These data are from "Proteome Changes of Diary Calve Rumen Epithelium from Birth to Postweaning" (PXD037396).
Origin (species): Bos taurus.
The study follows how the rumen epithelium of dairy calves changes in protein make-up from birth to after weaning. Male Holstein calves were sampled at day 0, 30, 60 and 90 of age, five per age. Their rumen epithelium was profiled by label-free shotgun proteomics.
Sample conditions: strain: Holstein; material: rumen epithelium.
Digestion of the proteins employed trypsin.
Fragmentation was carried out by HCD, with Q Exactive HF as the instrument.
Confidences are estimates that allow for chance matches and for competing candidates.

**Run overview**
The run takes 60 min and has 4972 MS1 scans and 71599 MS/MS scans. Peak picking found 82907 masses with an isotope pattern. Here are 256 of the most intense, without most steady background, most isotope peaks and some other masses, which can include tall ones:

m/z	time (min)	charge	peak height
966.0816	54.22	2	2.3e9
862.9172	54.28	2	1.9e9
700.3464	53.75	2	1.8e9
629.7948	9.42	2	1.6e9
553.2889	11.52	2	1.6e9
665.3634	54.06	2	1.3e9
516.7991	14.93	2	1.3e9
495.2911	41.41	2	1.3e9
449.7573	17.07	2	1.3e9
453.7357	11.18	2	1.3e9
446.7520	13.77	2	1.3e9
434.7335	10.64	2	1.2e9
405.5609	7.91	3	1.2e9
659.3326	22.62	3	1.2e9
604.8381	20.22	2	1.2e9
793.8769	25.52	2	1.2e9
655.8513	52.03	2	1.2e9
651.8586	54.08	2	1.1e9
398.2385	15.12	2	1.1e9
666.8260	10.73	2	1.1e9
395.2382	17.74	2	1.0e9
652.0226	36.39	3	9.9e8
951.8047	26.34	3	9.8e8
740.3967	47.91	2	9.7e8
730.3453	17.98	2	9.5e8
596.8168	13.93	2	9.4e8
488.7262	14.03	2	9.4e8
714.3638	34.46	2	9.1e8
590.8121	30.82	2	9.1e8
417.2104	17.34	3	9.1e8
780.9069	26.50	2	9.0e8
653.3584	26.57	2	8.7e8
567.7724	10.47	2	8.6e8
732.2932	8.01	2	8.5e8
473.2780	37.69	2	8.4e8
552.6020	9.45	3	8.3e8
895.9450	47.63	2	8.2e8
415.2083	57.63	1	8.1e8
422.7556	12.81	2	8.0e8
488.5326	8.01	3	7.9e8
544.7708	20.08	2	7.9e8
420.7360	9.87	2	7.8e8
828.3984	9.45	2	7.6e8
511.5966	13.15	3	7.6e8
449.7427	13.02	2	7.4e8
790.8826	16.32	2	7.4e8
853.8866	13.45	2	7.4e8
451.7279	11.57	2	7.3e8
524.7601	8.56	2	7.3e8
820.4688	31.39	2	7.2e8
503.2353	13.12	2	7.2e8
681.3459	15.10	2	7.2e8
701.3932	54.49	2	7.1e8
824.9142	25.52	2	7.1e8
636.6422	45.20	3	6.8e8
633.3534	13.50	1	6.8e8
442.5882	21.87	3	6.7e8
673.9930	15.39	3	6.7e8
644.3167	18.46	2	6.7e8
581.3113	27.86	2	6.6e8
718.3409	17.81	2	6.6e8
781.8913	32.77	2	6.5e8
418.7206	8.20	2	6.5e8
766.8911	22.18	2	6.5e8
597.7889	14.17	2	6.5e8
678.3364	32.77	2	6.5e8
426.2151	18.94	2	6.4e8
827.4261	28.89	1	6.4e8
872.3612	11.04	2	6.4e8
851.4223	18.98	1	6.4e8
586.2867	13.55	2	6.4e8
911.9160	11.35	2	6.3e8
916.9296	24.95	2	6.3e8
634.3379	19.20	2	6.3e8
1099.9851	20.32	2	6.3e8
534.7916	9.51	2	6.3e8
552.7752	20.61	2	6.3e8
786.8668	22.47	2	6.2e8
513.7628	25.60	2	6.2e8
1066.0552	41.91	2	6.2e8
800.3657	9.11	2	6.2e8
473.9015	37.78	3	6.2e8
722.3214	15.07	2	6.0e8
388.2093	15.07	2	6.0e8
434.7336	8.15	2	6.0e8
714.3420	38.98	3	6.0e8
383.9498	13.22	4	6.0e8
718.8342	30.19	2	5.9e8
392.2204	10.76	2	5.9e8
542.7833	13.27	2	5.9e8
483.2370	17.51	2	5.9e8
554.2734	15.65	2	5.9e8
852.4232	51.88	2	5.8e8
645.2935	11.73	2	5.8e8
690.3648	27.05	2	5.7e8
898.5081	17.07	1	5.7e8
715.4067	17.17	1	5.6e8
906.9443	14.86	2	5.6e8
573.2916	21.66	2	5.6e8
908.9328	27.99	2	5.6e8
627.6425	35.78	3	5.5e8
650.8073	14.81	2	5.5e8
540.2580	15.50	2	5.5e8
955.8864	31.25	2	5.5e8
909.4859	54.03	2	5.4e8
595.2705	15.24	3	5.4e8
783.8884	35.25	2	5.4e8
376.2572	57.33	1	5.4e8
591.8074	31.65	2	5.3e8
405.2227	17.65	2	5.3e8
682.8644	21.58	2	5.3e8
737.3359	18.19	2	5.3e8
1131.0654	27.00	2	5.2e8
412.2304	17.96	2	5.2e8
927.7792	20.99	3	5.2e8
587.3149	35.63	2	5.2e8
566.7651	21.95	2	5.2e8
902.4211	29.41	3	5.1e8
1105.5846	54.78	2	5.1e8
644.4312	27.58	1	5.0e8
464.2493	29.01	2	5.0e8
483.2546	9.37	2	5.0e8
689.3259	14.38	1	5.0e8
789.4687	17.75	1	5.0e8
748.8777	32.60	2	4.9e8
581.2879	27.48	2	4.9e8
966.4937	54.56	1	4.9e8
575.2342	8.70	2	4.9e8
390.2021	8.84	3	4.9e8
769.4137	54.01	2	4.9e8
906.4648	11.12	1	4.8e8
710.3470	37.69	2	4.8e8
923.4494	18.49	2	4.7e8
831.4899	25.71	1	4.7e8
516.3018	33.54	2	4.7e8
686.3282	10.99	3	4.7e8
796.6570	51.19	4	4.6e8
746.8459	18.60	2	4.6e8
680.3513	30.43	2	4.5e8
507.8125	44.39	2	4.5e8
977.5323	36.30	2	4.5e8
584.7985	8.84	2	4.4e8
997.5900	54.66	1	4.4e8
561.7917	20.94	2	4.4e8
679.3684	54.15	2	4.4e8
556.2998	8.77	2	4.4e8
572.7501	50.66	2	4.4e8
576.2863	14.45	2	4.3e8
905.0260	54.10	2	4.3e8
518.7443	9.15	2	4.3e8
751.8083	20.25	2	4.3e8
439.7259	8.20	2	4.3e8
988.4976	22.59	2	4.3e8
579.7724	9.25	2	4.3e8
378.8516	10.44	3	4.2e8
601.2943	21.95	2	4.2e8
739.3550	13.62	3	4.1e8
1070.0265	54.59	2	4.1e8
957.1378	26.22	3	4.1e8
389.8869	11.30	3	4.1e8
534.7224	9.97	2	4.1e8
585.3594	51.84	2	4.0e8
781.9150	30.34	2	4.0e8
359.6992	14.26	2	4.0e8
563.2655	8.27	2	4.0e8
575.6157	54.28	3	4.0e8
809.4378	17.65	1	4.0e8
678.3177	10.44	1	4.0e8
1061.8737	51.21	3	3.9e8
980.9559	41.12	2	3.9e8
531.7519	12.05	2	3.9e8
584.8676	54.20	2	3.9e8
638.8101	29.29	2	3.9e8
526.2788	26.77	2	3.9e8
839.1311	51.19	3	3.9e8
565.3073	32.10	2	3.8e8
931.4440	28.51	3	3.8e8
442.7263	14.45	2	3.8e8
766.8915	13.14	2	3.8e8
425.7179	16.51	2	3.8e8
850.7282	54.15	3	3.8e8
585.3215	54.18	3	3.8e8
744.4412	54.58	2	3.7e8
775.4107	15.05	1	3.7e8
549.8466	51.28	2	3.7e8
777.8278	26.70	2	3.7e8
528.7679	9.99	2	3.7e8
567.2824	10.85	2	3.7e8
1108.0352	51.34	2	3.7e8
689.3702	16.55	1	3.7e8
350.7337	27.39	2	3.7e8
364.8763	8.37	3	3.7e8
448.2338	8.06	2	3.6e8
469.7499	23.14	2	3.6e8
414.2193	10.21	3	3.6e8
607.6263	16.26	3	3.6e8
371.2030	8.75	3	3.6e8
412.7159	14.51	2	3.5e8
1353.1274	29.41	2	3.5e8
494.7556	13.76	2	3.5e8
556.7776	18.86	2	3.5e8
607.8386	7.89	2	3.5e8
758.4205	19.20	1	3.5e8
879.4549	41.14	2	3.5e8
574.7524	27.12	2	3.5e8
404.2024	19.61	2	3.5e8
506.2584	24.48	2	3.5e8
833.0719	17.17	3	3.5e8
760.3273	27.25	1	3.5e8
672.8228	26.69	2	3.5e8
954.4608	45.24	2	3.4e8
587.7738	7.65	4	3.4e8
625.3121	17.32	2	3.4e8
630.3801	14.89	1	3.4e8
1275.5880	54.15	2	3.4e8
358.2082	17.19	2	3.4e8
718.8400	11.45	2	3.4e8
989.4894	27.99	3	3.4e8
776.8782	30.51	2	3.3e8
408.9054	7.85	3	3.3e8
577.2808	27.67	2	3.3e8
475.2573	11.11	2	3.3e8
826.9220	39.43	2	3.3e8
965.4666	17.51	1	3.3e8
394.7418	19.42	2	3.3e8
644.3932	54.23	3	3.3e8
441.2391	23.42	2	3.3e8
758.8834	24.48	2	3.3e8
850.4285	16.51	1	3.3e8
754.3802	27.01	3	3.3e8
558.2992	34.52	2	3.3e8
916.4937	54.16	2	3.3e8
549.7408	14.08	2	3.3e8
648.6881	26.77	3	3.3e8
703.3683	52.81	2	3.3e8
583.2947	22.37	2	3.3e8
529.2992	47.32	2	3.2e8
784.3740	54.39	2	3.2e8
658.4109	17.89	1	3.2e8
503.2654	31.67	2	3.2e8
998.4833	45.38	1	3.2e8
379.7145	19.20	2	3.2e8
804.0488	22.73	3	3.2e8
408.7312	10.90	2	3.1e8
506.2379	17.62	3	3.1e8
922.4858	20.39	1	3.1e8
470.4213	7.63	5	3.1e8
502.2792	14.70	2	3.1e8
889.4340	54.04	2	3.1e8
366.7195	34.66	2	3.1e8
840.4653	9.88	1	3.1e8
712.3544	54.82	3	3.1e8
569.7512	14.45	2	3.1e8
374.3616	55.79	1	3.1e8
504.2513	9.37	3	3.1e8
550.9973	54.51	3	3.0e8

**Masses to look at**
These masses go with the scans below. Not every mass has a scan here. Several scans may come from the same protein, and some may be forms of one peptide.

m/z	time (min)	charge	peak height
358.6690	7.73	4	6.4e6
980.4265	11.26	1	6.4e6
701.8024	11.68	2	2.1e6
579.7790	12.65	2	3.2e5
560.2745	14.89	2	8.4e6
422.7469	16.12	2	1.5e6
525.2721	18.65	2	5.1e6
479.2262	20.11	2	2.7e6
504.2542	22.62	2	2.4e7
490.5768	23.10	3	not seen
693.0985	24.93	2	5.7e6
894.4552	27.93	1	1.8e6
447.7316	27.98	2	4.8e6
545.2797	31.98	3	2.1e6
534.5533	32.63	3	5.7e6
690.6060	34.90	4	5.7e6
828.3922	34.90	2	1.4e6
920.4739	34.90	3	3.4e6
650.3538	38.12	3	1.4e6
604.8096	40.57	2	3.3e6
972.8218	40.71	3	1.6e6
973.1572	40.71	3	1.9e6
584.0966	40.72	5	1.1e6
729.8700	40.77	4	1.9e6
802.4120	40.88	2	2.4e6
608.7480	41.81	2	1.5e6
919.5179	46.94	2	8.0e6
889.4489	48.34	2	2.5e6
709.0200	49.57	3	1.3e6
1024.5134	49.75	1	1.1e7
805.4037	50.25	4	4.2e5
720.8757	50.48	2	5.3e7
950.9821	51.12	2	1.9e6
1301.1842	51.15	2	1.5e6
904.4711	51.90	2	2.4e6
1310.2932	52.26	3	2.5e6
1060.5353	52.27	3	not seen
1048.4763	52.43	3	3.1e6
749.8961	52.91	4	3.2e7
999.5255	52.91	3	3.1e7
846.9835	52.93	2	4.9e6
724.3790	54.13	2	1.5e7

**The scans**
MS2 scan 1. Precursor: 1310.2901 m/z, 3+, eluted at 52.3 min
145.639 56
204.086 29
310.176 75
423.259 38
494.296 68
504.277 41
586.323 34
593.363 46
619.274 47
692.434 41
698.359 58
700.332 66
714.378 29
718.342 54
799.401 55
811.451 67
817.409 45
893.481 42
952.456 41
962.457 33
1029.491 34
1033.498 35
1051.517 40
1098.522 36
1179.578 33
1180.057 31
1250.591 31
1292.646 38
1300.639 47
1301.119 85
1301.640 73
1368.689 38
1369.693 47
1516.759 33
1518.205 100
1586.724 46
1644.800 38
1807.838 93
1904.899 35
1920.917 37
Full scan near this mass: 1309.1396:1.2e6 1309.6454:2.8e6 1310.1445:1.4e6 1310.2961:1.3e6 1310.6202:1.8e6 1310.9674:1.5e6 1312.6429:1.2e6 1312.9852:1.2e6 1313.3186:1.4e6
Peptide call: LTASQALAHPFFEPFRDPEEETEAQQPLEDSLER picked at isotope +1 [55%]; else other [45%]
Protein: Mitogen-activated protein kinase 13 (MAPK13, Q3T0N5), if the peptide is right
Peak annotations: y4 504.28, y25(2+) 1518.21, y26(2+) 1586.72, b9 893.48, b13-18(2+) 698.36

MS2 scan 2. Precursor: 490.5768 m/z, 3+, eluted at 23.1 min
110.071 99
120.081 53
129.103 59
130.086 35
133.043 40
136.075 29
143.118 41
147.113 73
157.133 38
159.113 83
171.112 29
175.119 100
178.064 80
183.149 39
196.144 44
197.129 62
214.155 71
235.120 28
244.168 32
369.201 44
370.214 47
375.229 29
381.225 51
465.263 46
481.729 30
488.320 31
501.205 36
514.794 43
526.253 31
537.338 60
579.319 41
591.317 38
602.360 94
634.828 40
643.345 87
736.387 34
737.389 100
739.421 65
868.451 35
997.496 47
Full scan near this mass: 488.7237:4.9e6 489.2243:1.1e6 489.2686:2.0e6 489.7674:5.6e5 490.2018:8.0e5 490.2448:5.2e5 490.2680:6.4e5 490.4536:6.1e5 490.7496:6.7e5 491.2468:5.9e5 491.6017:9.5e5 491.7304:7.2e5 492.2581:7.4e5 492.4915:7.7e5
Peptide call: C(cam)QALEEHNLSLR [99%]
Protein: POF1B actin binding protein (POF1B, G3X748)
Peak annotations: y1 175.12, y3 375.23, y4 488.32, y5 602.36, y6 739.42, y6(2+) 370.21, y7 868.45, y8 997.50, y10(2+) 591.32, a1 133.04, H immonium 110.07

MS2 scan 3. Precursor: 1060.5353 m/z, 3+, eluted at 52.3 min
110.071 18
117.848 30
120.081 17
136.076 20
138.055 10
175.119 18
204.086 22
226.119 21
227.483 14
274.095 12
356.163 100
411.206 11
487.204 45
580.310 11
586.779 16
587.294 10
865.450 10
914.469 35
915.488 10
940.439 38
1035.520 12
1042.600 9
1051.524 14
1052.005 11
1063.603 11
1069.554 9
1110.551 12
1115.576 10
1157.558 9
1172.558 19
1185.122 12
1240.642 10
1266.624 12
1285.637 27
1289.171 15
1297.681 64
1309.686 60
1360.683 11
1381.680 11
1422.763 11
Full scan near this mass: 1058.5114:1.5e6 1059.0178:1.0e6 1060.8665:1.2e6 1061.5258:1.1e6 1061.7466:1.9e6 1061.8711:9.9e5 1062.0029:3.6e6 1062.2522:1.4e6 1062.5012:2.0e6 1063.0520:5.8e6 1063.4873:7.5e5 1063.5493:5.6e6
Peptide call: C(pyrocam)IVMVPQWGTHQTVHLPGQLPQHEYLK [40%]; else other [60%]
Protein: Pre-mRNA-processing-splicing factor 8 (PRPF8, A7Z025), if the peptide is right
Peak annotations: y7 914.47, y11 1309.69, y12 1422.76, y20(2+) 1185.12, y22(2+) 1297.68, b3 356.16, b4 487.20, y21-17(2+) 1240.64, y22-17(2+) 1289.17, internal-PQ 226.12, H immonium 110.07, Y immonium 136.08

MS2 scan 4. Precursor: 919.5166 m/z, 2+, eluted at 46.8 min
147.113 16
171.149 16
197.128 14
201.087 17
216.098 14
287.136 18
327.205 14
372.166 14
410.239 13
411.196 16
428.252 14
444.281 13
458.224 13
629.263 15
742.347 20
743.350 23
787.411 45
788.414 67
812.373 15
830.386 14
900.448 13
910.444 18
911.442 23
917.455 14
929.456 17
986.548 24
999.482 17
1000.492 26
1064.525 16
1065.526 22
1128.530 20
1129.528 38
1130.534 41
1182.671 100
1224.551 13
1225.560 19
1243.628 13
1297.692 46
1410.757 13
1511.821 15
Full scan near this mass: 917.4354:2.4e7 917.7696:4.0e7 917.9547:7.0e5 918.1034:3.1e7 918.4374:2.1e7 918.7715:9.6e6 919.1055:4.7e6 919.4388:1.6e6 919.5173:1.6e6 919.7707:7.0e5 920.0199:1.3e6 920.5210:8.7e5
Peptide call: VVQTLDPVGSGEVLSPLK [90%]
Protein: POF1B actin binding protein (POF1B, G3X748)
Peak annotations: y1 147.11, y4 444.28, y10 986.55, y12 1182.67, y13 1297.69, y14 1410.76, y15 1511.82, b3 327.21, b4 428.25, b4-18 410.24, a2 171.15, internal-QTLD 458.22

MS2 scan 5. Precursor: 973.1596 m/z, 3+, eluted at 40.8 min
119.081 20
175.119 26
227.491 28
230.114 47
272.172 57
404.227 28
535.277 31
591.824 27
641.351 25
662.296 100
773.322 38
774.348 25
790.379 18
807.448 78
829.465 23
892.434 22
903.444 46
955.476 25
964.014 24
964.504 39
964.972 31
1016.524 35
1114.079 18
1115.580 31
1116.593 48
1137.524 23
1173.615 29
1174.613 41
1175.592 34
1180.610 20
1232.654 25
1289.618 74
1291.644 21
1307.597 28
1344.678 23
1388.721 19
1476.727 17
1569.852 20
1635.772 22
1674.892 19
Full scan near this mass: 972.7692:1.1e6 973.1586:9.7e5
Peptide call: TQPLQHHNLLVC(cam)SVN(deam)GFYPGHIEVR picked at isotope +1 [90%]
Protein: MHC class II antigen (BoLA-DRB3, Q8MGW7)
Peak annotations: y1 175.12, y7 807.45, y7(2+) 404.23, y10 1174.61, y11 1289.62, y12 1388.72, y14 1635.77, b2 230.11, b9(2+) 535.28, b10(2+) 591.82, b11(2+) 641.35, b17-18(2+) 964.97

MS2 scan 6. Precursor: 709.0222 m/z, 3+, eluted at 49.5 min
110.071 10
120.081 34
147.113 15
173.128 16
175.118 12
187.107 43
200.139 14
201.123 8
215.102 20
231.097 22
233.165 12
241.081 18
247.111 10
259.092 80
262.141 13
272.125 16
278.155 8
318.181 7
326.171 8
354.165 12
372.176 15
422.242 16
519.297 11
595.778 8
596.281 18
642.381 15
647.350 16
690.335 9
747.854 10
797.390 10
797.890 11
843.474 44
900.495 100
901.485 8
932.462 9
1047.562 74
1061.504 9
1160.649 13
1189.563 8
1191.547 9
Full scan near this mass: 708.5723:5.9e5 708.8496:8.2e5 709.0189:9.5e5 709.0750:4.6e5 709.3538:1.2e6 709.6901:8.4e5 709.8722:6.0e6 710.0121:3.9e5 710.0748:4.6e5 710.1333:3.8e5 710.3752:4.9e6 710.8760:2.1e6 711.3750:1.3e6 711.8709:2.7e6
Peptide call: DVGFIVGEGEDHDIPIGIDK [90%]
Protein: peptidylprolyl isomerase (FKBP5, G3MXV0)
Peak annotations: y1 147.11, y2 262.14, y6 642.38, y14(2+) 747.85, y15(2+) 797.39, b2 215.10, b3 272.13, b18(2+) 932.46, a2 187.11, internal-GFI 318.18, internal-DIP 326.17, H immonium 110.07, F immonium 120.08, y15(2+)+i 797.89
Another precursor seems to contribute: EEIFGPVQQIMK (2+, m/z 709.87): b2 259.09, y2 278.16, b3 372.18, y4 519.30, y5 647.35, y7 843.47, y8 900.50, y9 1047.56, y10 1160.65

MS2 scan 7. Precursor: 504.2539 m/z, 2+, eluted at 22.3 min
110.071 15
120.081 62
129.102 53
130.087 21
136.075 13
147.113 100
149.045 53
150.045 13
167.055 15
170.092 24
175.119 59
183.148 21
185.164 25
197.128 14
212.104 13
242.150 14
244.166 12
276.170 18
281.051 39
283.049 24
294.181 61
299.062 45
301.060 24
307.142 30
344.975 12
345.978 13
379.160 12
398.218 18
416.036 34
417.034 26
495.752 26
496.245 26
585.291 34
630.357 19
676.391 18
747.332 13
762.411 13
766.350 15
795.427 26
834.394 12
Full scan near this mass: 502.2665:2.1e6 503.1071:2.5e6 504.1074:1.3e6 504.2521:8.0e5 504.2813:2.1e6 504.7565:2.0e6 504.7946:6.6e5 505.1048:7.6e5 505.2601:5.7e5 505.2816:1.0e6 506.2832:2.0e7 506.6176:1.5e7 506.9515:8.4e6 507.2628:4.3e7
Peptide call: no peptide assigned

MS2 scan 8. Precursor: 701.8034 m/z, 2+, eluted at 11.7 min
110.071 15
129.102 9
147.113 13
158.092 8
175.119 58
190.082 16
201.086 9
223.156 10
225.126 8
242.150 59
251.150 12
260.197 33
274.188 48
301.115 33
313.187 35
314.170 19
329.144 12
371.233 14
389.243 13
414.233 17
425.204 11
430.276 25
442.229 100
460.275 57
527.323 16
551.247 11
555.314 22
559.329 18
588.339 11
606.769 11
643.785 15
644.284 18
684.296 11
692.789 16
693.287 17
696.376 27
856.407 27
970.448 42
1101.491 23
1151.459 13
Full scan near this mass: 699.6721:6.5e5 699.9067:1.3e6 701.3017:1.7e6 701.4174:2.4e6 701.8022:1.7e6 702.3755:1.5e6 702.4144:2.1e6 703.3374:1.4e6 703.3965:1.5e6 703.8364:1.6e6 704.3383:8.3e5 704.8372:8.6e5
Peptide call: HLQDMGENAAC(cam)R picked at isotope +1 [35%]; else other [65%]
Protein: Ankyrin repeat and LEM domain-containing protein 2 (ANKLE2, E1BFD1), if the peptide is right
Peak annotations: y1 175.12, y10 1151.46, b2 251.15, y1-17 158.09, a2 223.16, parent-17(2+) 692.79, H immonium 110.07, parent-17(2+)+i 693.29

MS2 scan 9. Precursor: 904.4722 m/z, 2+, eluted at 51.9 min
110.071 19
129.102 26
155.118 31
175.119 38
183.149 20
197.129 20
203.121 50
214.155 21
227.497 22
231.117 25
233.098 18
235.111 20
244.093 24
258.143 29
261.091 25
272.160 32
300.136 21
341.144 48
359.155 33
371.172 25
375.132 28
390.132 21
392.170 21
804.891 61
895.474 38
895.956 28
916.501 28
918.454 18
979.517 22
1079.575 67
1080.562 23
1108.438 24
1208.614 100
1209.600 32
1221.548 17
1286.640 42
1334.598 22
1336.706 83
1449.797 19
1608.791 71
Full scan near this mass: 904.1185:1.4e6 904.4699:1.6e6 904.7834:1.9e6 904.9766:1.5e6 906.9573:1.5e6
Peptide call: ETQIKEYEELLASVR [90%]
Protein: POF1B actin binding protein (POF1B, G3X748)
Peak annotations: y1 175.12, y8 916.50, y9 1079.58, y10 1208.61, y11 1336.71, y12 1449.80, b3 359.16, b3-18 341.14, parent-18(2+) 895.47, parent-17(2+) 895.96, internal-ASV 258.14, internal-LAS 272.16

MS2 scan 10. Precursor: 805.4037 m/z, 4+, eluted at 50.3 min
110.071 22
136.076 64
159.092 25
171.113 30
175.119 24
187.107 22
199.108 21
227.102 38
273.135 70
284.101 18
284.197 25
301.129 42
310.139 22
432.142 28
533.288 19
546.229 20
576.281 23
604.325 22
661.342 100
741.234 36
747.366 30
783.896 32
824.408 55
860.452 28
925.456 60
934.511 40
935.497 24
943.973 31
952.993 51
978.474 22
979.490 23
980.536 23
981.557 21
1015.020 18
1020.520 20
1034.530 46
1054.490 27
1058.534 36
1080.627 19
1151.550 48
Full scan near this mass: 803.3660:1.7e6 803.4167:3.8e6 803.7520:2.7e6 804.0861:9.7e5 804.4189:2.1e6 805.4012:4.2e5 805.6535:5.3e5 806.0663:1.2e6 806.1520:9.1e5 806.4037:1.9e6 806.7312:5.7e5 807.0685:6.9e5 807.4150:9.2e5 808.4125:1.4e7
Peptide call: VALLGGSHGGFLSC(cam)HLIGQYPETYGAC(cam)VVR [90%]
Protein: Acylamino-acid-releasing enzyme (APEH, P80227)
Peak annotations: y1 175.12, y4 533.29, y5 604.33, y6 661.34, y7 824.41, y8 925.46, y9 1054.49, y10 1151.55, y10(2+) 576.28, b2 171.11, b3 284.20, b15(2+) 747.37, b17(2+) 860.45, b19(2+) 952.99, b20(2+) 1034.53, internal-PE-28 199.11, internal-PE 227.10, H immonium 110.07, Y immonium 136.08

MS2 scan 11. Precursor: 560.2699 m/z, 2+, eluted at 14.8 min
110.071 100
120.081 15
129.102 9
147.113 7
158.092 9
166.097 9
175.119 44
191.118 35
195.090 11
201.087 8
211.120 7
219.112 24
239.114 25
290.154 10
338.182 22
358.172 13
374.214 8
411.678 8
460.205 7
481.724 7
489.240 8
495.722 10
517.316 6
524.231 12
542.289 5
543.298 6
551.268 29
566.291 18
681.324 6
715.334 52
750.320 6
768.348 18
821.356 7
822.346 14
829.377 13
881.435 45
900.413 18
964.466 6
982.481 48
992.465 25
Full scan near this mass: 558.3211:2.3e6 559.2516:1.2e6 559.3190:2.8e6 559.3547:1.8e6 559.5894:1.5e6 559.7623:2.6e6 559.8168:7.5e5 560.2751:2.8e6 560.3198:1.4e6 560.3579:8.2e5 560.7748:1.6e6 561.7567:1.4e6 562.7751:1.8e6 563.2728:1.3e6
Peptide call: HTLSDVEYR [90%]
Protein: POF1B actin binding protein (POF1B, G3X748)
Peak annotations: y1 175.12, y2 338.18, y4 566.29, y5 681.32, y6 768.35, y7 881.44, y8 982.48, b2 239.11, y1-17 158.09, y8-18 964.47, a2 211.12, parent-18(2+) 551.27, H immonium 110.07

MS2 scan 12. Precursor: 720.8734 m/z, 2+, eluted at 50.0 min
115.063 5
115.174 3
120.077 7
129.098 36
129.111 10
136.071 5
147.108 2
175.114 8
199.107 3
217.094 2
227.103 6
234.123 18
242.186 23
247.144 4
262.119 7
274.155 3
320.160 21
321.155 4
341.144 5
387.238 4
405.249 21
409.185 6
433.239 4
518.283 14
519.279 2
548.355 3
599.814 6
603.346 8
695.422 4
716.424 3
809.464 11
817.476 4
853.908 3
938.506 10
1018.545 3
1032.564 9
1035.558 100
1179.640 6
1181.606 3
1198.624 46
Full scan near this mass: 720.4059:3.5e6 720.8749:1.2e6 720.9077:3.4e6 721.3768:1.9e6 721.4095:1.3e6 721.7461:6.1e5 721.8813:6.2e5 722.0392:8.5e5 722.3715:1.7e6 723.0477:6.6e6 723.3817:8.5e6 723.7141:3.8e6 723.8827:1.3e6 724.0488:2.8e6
Peptide call: NFFSQTLGLGTQK [90%]
Protein: NAD-dependent protein deacetylase sirtuin-2 (SIRT2, F6QK60)
Peak annotations: y4 433.24, y6 603.35, y7 716.42, y8 817.48, y10 1032.56, y11 1179.64, b2 262.12, b3 409.19, a2 234.12

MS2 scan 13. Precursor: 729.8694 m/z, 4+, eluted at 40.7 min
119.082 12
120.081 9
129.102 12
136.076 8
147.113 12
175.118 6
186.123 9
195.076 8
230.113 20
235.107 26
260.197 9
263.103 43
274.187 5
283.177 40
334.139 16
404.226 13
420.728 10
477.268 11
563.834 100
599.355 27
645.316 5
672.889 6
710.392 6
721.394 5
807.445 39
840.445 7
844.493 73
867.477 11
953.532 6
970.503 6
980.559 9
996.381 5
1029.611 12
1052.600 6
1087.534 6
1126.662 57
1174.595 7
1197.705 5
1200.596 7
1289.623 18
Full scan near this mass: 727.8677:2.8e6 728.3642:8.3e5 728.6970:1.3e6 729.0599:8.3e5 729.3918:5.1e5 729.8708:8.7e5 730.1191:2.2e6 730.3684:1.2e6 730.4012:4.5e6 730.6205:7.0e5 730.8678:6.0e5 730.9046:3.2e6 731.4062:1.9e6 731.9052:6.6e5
Peptide call: TQPLQHHNLLVC(cam)SVN(deam)GFYPGHIEVR [90%]
Protein: MHC class II antigen (BoLA-DRB3, Q8MGW7)
Peak annotations: y1 175.12, y2 274.19, y6 710.39, y7 807.45, y7(2+) 404.23, y8 970.50, y10 1174.60, y11 1289.62, y11(2+) 645.32, b2 230.11, F immonium 120.08, Y immonium 136.08

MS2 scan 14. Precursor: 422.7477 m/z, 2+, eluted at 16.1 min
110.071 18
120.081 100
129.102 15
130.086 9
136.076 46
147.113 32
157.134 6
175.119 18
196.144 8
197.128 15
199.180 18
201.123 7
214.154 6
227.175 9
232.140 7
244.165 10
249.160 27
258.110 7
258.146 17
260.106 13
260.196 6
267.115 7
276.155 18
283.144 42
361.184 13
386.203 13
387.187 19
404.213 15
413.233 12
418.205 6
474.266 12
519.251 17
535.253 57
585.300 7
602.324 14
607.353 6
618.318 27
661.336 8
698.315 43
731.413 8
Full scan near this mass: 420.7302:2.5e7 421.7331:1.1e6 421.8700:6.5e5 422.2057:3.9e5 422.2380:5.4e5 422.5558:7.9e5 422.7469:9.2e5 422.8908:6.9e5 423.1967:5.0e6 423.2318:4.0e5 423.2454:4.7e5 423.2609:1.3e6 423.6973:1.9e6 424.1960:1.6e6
Peptide call: LLVTGEGR [98%]
Protein: Alanine aminotransferase 1 (GPT, A4IFH5)
Peak annotations: y1 175.12, y2 232.14, y3 361.18, y4 418.21, y5 519.25, y6 618.32, b2 227.18, a2 199.18

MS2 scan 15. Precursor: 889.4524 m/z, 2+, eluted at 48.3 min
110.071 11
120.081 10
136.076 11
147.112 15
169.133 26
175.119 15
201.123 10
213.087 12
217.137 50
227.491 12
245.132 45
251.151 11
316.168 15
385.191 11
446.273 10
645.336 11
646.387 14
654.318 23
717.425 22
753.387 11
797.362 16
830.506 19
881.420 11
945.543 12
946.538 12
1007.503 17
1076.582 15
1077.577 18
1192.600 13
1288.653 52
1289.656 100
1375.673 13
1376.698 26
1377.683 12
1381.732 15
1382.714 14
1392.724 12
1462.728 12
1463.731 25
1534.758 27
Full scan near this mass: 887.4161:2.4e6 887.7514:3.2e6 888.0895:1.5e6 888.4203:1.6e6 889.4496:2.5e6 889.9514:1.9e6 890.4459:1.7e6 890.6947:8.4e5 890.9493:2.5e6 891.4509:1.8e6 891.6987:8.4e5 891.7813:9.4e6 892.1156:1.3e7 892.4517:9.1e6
Peptide call: IMASSPDMDLATVSALR [90%]
Protein: Pyrroline-5-carboxylate reductase 1, mitochondrial (PYCR1, Q58DT4)
Peak annotations: y1 175.12, y4 446.27, y6 646.39, y7 717.43, y8 830.51, y9 945.54, y10 1076.58, y12 1288.65, y13 1375.67, y14 1462.73, b2 245.13, b3 316.17, b4-18 385.19, a2 217.14, y9+i 946.54, y10+i 1077.58

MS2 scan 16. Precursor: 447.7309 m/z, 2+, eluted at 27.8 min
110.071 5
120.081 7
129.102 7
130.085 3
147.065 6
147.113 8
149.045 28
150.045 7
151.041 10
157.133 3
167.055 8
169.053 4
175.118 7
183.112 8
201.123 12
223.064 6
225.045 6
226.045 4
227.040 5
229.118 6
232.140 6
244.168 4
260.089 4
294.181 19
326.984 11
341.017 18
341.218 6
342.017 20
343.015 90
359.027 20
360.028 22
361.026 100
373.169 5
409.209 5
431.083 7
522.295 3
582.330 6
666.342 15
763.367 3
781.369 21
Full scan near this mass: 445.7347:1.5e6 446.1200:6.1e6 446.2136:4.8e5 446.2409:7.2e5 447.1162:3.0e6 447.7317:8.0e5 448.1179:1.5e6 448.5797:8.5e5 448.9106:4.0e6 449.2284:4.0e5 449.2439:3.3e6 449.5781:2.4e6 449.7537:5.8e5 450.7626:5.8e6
Peptide call: LDGSLDFK [99%]
Protein: Fibrinogen gamma-B chain (FGG, P12799)
Peak annotations: y1 147.11, y2 294.18, y3 409.21, y4 522.30, y6 666.34, y7 781.37, b2 229.12, b4 373.17, y1-18 129.10, y1-17 130.09, y7-18 763.37, a2 201.12, internal-DGS 260.09, F immonium 120.08

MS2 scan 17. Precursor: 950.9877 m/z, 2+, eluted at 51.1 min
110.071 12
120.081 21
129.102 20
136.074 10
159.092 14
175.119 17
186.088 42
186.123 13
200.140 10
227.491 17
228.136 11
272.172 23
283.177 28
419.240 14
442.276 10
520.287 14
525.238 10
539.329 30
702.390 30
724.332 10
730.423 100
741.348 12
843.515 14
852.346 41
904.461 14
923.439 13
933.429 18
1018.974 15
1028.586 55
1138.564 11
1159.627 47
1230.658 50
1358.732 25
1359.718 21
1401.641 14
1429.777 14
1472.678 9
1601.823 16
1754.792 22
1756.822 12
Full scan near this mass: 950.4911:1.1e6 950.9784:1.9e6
Peptide call: ANIGDAQAMGQIPITFPR picked at isotope +1 [99%]
Protein: Alanine aminotransferase 1 (GPT, A4IFH5)
Peak annotations: y1 175.12, y2 272.17, y3 419.24, y4 520.29, y6 730.42, y7 843.52, y9 1028.59, y10 1159.63, y11 1230.66, y12 1358.73, y13 1429.78, y15 1601.82, b2 186.09, b8 741.35, b6-17 525.24, b8-17 724.33, internal-NI-28 200.14, internal-NI 228.14, F immonium 120.08

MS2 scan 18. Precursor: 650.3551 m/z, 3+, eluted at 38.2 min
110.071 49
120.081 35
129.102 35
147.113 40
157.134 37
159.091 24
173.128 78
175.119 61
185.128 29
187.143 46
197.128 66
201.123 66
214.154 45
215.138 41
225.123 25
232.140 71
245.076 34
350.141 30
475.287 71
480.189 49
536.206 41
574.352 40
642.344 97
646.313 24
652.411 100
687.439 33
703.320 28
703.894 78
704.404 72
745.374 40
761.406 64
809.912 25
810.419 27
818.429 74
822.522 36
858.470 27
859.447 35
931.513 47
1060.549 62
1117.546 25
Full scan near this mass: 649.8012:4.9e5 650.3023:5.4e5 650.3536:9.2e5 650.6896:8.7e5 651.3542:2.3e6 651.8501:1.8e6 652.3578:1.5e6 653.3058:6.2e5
Peptide call: LSLNN(deam)GSITHLVVRPDGR [90%]
Protein: Serine/threonine-protein phosphatase PGAM5, mitochondrial (PGAM5, E1BIE7)
Peak annotations: y1 175.12, y2 232.14, y13(2+) 703.89, y14(2+) 761.41, y15(2+) 818.43, b2 201.12, y15-17(2+) 809.91, a2 173.13, H immonium 110.07, y15-17(2+)+i 810.42

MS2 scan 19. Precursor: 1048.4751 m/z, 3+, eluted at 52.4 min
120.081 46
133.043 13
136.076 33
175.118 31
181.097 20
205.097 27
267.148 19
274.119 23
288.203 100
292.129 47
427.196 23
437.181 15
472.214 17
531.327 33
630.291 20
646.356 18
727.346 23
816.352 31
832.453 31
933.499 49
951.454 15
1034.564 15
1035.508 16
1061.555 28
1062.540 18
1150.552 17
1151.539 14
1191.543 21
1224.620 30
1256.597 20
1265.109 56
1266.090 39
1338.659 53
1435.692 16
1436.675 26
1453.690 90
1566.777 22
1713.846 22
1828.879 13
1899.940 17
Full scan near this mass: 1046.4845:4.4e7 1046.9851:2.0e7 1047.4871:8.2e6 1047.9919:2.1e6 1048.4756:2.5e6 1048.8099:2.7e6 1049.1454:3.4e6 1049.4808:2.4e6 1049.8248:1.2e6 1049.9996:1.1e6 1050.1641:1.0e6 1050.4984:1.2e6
Peptide call: FGSYC(cam)PTTC(cam)GIADFLN(deam)NYQTSVDKDLR [90%]; else FGSYC(cam)PTTC(cam)GIADFLNN(deam)YQTSVDKDLR [5%]
The peaks do not settle the modification site.
Protein: Fibrinogen gamma-B chain (FGG, P12799)
Peak annotations, taking the likeliest candidate: y1 175.12, y2 288.20, y4 531.33, y5 646.36, y7 832.45, y8 933.50, y9 1061.56, y10 1224.62, y11 1338.66, y12 1453.69, y12(2+) 727.35, y13 1566.78, y14 1713.85, y15 1828.88, y18(2+) 1035.51, y22(2+) 1265.11, b2 205.10, b3 292.13, y12-18 1435.69, y12-17 1436.68, y22-17(2+) 1256.60, b3-18 274.12, b4-18 437.18, internal-PTTC(cam)GI 630.29, F immonium 120.08, C(cam) immonium 133.04, Y immonium 136.08

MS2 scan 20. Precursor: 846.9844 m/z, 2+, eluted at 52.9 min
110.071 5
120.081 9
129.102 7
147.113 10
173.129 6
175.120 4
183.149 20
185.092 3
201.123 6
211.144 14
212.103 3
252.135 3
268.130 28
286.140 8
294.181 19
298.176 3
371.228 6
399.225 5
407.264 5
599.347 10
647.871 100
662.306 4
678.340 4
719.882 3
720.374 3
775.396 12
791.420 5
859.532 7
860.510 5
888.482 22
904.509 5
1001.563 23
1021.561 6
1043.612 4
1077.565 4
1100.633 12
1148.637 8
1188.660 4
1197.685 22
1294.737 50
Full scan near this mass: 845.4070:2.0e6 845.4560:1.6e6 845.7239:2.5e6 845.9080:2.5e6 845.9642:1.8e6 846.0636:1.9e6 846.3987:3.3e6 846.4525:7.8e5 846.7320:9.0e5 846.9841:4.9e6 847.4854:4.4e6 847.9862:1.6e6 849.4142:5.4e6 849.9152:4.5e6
Peptide call: TSPLPPGPSPEIIIFK [99%]
Protein: a variant or close relative of Prostaglandin reductase 1 (PTGR1, Q3SZJ4)
Peak annotations: y1 147.11, y2 294.18, y3 407.26, y7 859.53, y9 1043.61, y10 1100.63, y11 1197.69, y11(2+) 599.35, y12 1294.74, y12(2+) 647.87, b3 286.14, b4 399.23, y1-18 129.10, b3-18 268.13, a4 371.23, internal-PL-28 183.15, internal-SP 185.09, internal-PL 211.14, internal-PPG 252.14, internal-SPL 298.18, F immonium 120.08

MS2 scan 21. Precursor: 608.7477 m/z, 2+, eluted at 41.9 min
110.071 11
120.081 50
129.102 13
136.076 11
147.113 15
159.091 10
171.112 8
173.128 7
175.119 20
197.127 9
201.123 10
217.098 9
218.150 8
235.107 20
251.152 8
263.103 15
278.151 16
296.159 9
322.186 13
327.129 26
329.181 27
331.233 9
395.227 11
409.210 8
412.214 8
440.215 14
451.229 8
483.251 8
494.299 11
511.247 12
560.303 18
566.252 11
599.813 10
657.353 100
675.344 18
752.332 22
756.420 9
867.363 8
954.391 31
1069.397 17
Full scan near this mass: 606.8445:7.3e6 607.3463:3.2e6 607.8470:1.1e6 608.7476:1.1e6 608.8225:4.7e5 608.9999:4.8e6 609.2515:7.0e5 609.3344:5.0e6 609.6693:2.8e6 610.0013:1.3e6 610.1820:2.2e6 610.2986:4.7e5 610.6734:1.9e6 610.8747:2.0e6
Peptide call: FDSDWDEFR [99%]
Protein: a variant or close relative of MHC class II antigen (BoLA-DRB3, Q8MGW7)
Peak annotations: y1 175.12, y2 322.19, y3 451.23, y4 566.25, y5 752.33, y6 867.36, y7 954.39, b2 263.10, a2 235.11, F immonium 120.08, W immonium 159.09

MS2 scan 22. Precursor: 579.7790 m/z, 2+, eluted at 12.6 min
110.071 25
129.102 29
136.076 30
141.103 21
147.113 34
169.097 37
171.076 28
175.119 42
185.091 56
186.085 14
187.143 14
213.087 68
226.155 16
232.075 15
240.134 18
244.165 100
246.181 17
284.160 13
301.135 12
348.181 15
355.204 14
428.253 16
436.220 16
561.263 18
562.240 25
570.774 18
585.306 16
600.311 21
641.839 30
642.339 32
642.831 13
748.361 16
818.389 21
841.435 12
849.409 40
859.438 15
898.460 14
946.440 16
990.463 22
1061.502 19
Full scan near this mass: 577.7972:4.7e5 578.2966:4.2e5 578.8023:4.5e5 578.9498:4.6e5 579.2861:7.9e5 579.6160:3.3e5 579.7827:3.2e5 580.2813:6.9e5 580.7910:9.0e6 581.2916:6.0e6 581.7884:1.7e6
Peptide call: PAAEQWNSQK [70%]; else other [30%]
Protein: a variant or close relative of MHC class II antigen (BoLA-DRB3, Q8MGW7), if the peptide is right
Peak annotations: y1 147.11, y8 990.46, y9 1061.50, b2 169.10, b3 240.13, y1-18 129.10, a2 141.10, parent-18(2+) 570.77

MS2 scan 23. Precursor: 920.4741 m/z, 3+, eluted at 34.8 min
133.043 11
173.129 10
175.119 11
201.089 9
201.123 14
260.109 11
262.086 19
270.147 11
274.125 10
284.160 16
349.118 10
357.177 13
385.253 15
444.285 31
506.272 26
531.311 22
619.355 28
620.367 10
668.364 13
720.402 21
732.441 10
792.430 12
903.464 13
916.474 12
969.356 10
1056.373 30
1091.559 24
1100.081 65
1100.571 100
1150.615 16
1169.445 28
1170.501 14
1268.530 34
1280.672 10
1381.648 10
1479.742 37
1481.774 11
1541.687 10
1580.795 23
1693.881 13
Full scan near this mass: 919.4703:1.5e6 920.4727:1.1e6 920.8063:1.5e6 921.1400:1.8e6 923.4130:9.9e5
Peptide call: ISTC(cam)VPGTLHITPNTEQELHSPTVK [90%]
Protein: POF1B actin binding protein (POF1B, G3X748)
Peak annotations: y4 444.29, y5 531.31, y6 668.36, y13 1479.74, y14 1580.80, y15 1693.88, y20(2+) 1100.08, b2 201.12, b12 1280.67, y20-17(2+) 1091.56, b3-18 284.16, a2 173.13, internal-STC(cam) 349.12, internal-PGTLH 506.27, internal-PGTLHI 619.36, C(cam) immonium 133.04

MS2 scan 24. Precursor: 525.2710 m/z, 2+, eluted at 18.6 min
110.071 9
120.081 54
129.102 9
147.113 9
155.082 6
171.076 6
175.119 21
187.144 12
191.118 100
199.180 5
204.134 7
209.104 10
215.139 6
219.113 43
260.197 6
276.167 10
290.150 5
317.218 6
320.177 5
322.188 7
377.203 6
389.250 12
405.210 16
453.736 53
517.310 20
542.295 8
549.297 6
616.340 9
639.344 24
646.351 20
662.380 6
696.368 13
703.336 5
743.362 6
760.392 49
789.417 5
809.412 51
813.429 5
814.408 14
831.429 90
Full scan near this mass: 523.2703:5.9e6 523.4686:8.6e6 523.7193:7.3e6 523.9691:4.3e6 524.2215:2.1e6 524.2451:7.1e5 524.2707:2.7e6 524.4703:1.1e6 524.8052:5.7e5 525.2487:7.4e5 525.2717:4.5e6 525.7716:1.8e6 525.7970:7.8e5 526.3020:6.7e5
Peptide call: AFANEQLTR [99%]
Protein: MICOS complex subunit MIC19 (CHCHD3, Q5E9D3)
Peak annotations: y1 175.12, y2 276.17, y3 389.25, y4 517.31, y5 646.35, y6 760.39, y7 831.43, b2 219.11, b3 290.15, y6-17 743.36, y7-17 814.41, a2 191.12, internal-LT-28 187.14, internal-LT 215.14, F immonium 120.08

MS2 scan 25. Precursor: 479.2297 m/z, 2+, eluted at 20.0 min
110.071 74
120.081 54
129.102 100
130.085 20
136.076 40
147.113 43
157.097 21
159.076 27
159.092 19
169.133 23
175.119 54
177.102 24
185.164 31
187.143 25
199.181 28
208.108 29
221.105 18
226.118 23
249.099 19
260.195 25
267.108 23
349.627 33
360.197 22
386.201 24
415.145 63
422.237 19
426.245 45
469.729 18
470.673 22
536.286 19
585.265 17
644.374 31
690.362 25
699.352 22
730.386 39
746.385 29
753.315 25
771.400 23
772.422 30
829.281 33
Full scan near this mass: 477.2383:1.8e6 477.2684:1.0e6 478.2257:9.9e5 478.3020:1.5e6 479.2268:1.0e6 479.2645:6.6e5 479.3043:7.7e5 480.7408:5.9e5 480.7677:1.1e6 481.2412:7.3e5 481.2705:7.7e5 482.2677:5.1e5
Peptide call: GEPWFHGK [90%]
Protein: SHC-transforming protein 1 (SHC1, Q0IIE2)
Peak annotations: y1 147.11, y6 771.40, y6(2+) 386.20, y1-18 129.10, y1-17 130.09, a2 159.08, H immonium 110.07, F immonium 120.08, W immonium 159.09

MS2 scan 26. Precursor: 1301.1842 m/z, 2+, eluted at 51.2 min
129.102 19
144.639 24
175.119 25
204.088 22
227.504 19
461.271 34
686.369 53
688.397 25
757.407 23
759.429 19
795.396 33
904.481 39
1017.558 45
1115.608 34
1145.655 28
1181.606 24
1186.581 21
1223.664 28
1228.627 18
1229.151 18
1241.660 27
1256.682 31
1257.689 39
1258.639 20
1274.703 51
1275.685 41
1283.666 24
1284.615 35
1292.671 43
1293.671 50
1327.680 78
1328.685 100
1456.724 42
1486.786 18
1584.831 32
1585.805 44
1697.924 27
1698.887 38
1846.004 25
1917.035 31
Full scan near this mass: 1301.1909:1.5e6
Peptide call: KISELDAFLKEPDLNEANLSNLK [90%]
Protein: Proteasome activator complex subunit 1 (PSME1, Q4U5R3)
Peak annotations: y4 461.27, y6 688.40, y7 759.43, y10 1115.61, y12 1327.68, y13 1456.72, y14 1584.83, y15 1697.92, b6 686.37, b7 757.41, b8 904.48, b9 1017.56, b10 1145.66, b11 1274.70, b13 1486.79, y1-18 129.10, y22-17(2+) 1228.63, b11-18 1256.68, b11-17 1257.69, parent-17(2+) 1292.67, y12+i 1328.69

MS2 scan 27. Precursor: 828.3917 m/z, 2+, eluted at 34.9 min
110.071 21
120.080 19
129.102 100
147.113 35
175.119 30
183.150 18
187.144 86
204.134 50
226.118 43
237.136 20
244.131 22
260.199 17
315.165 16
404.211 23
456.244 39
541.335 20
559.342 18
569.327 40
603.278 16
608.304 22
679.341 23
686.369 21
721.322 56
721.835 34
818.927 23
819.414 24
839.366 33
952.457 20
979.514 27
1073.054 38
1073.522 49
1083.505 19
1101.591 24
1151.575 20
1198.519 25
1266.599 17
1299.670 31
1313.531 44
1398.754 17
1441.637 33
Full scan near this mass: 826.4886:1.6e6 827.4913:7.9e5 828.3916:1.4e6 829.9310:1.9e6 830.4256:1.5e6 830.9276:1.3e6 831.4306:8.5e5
Peptide call: TIKDDMLC(cam)AGFAEGK [99%]
Protein: tryptase (PRSS27, F1N7F5)
Peak annotations: y1 147.11, y2 204.13, y4 404.21, y6 608.30, y7 679.34, y8 839.37, y9 952.46, y10 1083.51, y11 1198.52, y12 1313.53, y13 1441.64, y13(2+) 721.32, y1-18 129.10, y3-18 315.17, a2 187.14, F immonium 120.08

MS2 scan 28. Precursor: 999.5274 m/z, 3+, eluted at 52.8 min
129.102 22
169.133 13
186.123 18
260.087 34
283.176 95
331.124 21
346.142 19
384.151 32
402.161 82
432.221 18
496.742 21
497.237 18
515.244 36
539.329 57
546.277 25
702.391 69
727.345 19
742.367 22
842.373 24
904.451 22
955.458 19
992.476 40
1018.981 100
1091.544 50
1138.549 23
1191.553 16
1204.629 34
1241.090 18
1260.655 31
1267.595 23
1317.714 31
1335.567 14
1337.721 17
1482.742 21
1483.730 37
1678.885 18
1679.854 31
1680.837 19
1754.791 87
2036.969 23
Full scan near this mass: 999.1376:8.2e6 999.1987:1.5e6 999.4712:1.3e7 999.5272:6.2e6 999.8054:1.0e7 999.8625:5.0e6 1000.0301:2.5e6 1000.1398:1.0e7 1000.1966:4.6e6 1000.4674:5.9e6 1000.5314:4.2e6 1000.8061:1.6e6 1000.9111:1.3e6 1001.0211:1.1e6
Peptide call: HIADLAGNAEVILPVPAFNVIN(deam)GGSHAGNK [85%]; else other [15%]
Protein: Alpha-enolase (ENO1, Q9XSJ4)
Peak annotations: y8 727.35, y9 842.37, y10 955.46, y15 1483.73, y15(2+) 742.37, y17 1679.85, b9(2+) 432.22, b10 992.48, b10(2+) 496.74, b11 1091.54, b11(2+) 546.28, b12 1204.63, b13 1317.71, y1-18 129.10

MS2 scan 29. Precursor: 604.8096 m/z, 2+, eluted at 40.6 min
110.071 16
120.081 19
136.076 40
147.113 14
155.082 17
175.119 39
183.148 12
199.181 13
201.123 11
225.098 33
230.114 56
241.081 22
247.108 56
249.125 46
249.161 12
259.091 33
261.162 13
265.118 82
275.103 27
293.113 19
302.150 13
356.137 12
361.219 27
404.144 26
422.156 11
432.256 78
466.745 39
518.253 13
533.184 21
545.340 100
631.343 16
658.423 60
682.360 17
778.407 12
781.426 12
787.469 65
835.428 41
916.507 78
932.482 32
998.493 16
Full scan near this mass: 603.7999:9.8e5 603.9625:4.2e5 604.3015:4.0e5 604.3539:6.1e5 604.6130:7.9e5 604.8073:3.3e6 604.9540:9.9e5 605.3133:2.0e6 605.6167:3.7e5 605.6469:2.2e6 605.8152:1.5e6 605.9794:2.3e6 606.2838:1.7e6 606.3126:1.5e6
Peptide call: EYEELLASVR [99%]
Protein: POF1B actin binding protein (POF1B, G3X748)
Peak annotations: y1 175.12, y3 361.22, y4 432.26, y5 545.34, y6 658.42, y7 787.47, y8 916.51, b2 293.11, b3 422.16, b2-18 275.10, b3-18 404.14, b4-18 533.18, a2 265.12, internal-EE-18 241.08, internal-EE 259.09, Y immonium 136.08
Another precursor seems to contribute: EFPGFLENQK (2+, m/z 604.80): y1 147.11, y4 518.25, y5 631.34, y6 778.41, y7 835.43, y8 932.48

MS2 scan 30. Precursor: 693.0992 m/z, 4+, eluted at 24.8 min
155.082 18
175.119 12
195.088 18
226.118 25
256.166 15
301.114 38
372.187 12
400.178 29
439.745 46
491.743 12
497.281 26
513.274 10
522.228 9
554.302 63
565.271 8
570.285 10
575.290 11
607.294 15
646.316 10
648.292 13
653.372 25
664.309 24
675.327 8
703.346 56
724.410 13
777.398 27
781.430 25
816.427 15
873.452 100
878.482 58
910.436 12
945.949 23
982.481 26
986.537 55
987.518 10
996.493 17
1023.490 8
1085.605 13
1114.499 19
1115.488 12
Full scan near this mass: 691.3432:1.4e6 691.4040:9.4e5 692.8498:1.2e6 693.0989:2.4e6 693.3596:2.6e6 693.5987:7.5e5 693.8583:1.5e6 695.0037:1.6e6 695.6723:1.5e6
Peptide call: no confident match

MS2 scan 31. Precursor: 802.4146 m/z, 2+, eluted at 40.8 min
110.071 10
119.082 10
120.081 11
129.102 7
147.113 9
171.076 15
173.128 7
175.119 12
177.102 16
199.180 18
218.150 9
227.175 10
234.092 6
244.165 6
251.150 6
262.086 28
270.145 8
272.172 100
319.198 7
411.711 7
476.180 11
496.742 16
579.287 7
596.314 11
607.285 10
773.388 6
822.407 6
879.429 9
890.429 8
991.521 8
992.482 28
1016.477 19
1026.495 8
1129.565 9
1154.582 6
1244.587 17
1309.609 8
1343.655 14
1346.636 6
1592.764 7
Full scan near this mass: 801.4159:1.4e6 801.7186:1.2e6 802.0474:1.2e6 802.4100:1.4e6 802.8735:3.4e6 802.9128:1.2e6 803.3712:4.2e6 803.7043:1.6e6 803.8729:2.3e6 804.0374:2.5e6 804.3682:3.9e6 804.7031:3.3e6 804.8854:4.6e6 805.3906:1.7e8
Peptide call: LIVDHNIADYMTAK [99%]
Protein: Pre-mRNA-processing-splicing factor 8 (PRPF8, A7Z025)
Peak annotations: y1 147.11, y2 218.15, y3 319.20, y9 1026.50, b2 227.18, b9 991.52, b10 1154.58, y1-18 129.10, a2 199.18, H immonium 110.07
Another precursor seems to contribute: TC(cam)VDINEC(cam)LLDPR (2+, m/z 802.87): y1 175.12, b2 262.09, y2 272.17, b4 476.18, y8 1016.48, y9 1129.57, y10 1244.59, y11 1343.66

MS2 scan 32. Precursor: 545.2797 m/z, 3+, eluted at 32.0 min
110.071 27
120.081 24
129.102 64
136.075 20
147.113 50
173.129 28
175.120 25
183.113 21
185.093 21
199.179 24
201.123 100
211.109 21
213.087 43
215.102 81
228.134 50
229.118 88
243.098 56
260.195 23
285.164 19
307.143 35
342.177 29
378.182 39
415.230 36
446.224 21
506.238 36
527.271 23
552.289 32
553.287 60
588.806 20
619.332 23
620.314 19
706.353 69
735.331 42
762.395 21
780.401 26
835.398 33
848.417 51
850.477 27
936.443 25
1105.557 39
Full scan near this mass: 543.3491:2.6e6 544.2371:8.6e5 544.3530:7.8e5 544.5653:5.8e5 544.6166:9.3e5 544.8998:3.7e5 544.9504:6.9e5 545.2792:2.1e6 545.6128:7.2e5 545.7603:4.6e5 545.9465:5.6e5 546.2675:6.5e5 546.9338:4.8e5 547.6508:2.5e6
Peptide call: VNQIGSVTESLQAC(cam)K [65%]; else VNQIGSVTESIQAC(cam)K [30%]
The I/L forms fit the peaks equally well.
Protein: Alpha-enolase (ENO1, Q9XSJ4) (or a close relative)
Peak annotations, taking the likeliest candidate: y1 147.11, y2 307.14, y3 378.18, y4 506.24, y6 706.35, y7 835.40, y8 936.44, b3 342.18, y1-18 129.10

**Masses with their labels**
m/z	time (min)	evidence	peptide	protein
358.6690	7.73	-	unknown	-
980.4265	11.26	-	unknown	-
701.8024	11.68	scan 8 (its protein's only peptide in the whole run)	HLQDMGENAAC(cam)R picked at isotope +1 (only a guess)	ANKLE2, if the peptide is right (rests on one peptide)
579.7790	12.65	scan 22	PAAEQWNSQK (uncertain)	a variant or close relative of BoLA-DRB3, if the peptide is right
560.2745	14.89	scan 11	HTLSDVEYR	POF1B
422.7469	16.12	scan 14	LLVTGEGR	GPT
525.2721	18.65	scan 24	AFANEQLTR	CHCHD3
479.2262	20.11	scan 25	GEPWFHGK	SHC1
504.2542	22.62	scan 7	unknown	-
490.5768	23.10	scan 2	C(cam)QALEEHNLSLR	POF1B
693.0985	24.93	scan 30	unknown	-
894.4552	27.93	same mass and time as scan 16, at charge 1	LDGSLDFK	FGG
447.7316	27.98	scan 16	LDGSLDFK	FGG
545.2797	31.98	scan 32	VNQIGSVTESLQAC(cam)K (I or L uncertain)	ENO1 (or a close relative)
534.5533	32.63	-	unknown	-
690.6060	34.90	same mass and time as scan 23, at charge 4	ISTC(cam)VPGTLHITPNTEQELHSPTVK	POF1B
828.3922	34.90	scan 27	TIKDDMLC(cam)AGFAEGK	PRSS27
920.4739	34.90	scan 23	ISTC(cam)VPGTLHITPNTEQELHSPTVK	POF1B
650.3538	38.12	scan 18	LSLNN(deam)GSITHLVVRPDGR	PGAM5
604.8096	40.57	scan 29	EYEELLASVR	POF1B
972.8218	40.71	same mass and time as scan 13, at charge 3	TQPLQHHNLLVC(cam)SVN(deam)GFYPGHIEVR	BoLA-DRB3
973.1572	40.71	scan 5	TQPLQHHNLLVC(cam)SVN(deam)GFYPGHIEVR picked at isotope +1	BoLA-DRB3
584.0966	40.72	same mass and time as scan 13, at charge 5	TQPLQHHNLLVC(cam)SVN(deam)GFYPGHIEVR	BoLA-DRB3
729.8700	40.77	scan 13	TQPLQHHNLLVC(cam)SVN(deam)GFYPGHIEVR	BoLA-DRB3
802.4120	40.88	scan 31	LIVDHNIADYMTAK	PRPF8
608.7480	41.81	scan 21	FDSDWDEFR	a variant or close relative of BoLA-DRB3
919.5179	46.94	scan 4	VVQTLDPVGSGEVLSPLK	POF1B
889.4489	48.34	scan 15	IMASSPDMDLATVSALR	PYCR1
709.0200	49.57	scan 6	DVGFIVGEGEDHDIPIGIDK	FKBP5
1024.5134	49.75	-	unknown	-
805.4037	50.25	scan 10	VALLGGSHGGFLSC(cam)HLIGQYPETYGAC(cam)VVR	APEH
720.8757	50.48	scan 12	NFFSQTLGLGTQK	SIRT2
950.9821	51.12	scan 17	ANIGDAQAMGQIPITFPR picked at isotope +1	GPT
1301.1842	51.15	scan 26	KISELDAFLKEPDLNEANLSNLK	PSME1
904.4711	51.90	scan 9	ETQIKEYEELLASVR	POF1B
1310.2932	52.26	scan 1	LTASQALAHPFFEPFRDPEEETEAQQPLEDSLER picked at isotope +1 (uncertain)	MAPK13, if the peptide is right
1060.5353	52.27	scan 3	C(pyrocam)IVMVPQWGTHQTVHLPGQLPQHEYLK (only a guess)	PRPF8, if the peptide is right
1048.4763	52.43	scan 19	FGSYC(cam)PTTC(cam)GIADFLN(deam)NYQTSVDKDLR (site uncertain)	FGG
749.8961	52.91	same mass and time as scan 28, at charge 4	HIADLAGNAEVILPVPAFNVIN(deam)GGSHAGNK	ENO1
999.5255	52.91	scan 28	HIADLAGNAEVILPVPAFNVIN(deam)GGSHAGNK	ENO1
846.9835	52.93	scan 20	TSPLPPGPSPEIIIFK	a variant or close relative of PTGR1
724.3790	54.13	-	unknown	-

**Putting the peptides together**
- Scans 2, 4, 9, 11, 23 and 29: 6 peptides of POF1B actin binding protein (POF1B, G3X748). These scans cover residues 63-80, 104-128, 368-382 and 399-419 of its 590 residues.
- Scans 5, 13 and 21: 2 peptides of MHC class II antigen (BoLA-DRB3, Q8MGW7) or of its close relatives. Scan 22 may belong here too.
- Scans 14 and 17: 2 peptides of Alanine aminotransferase 1 (GPT, A4IFH5). These scans cover residues 66-83 and 170-177 of its 496 residues.
- Scans 16 and 19: 2 peptides of Fibrinogen gamma-B chain (FGG, P12799). These scans cover residues 39-65 and 221-228 of its 444 residues.
- Scans 28 and 32: 2 peptides of Alpha-enolase (ENO1, Q9XSJ4). These scans cover residues 133-162 and 344-358 of its 434 residues. 1 of the peptides could also come from a close relative.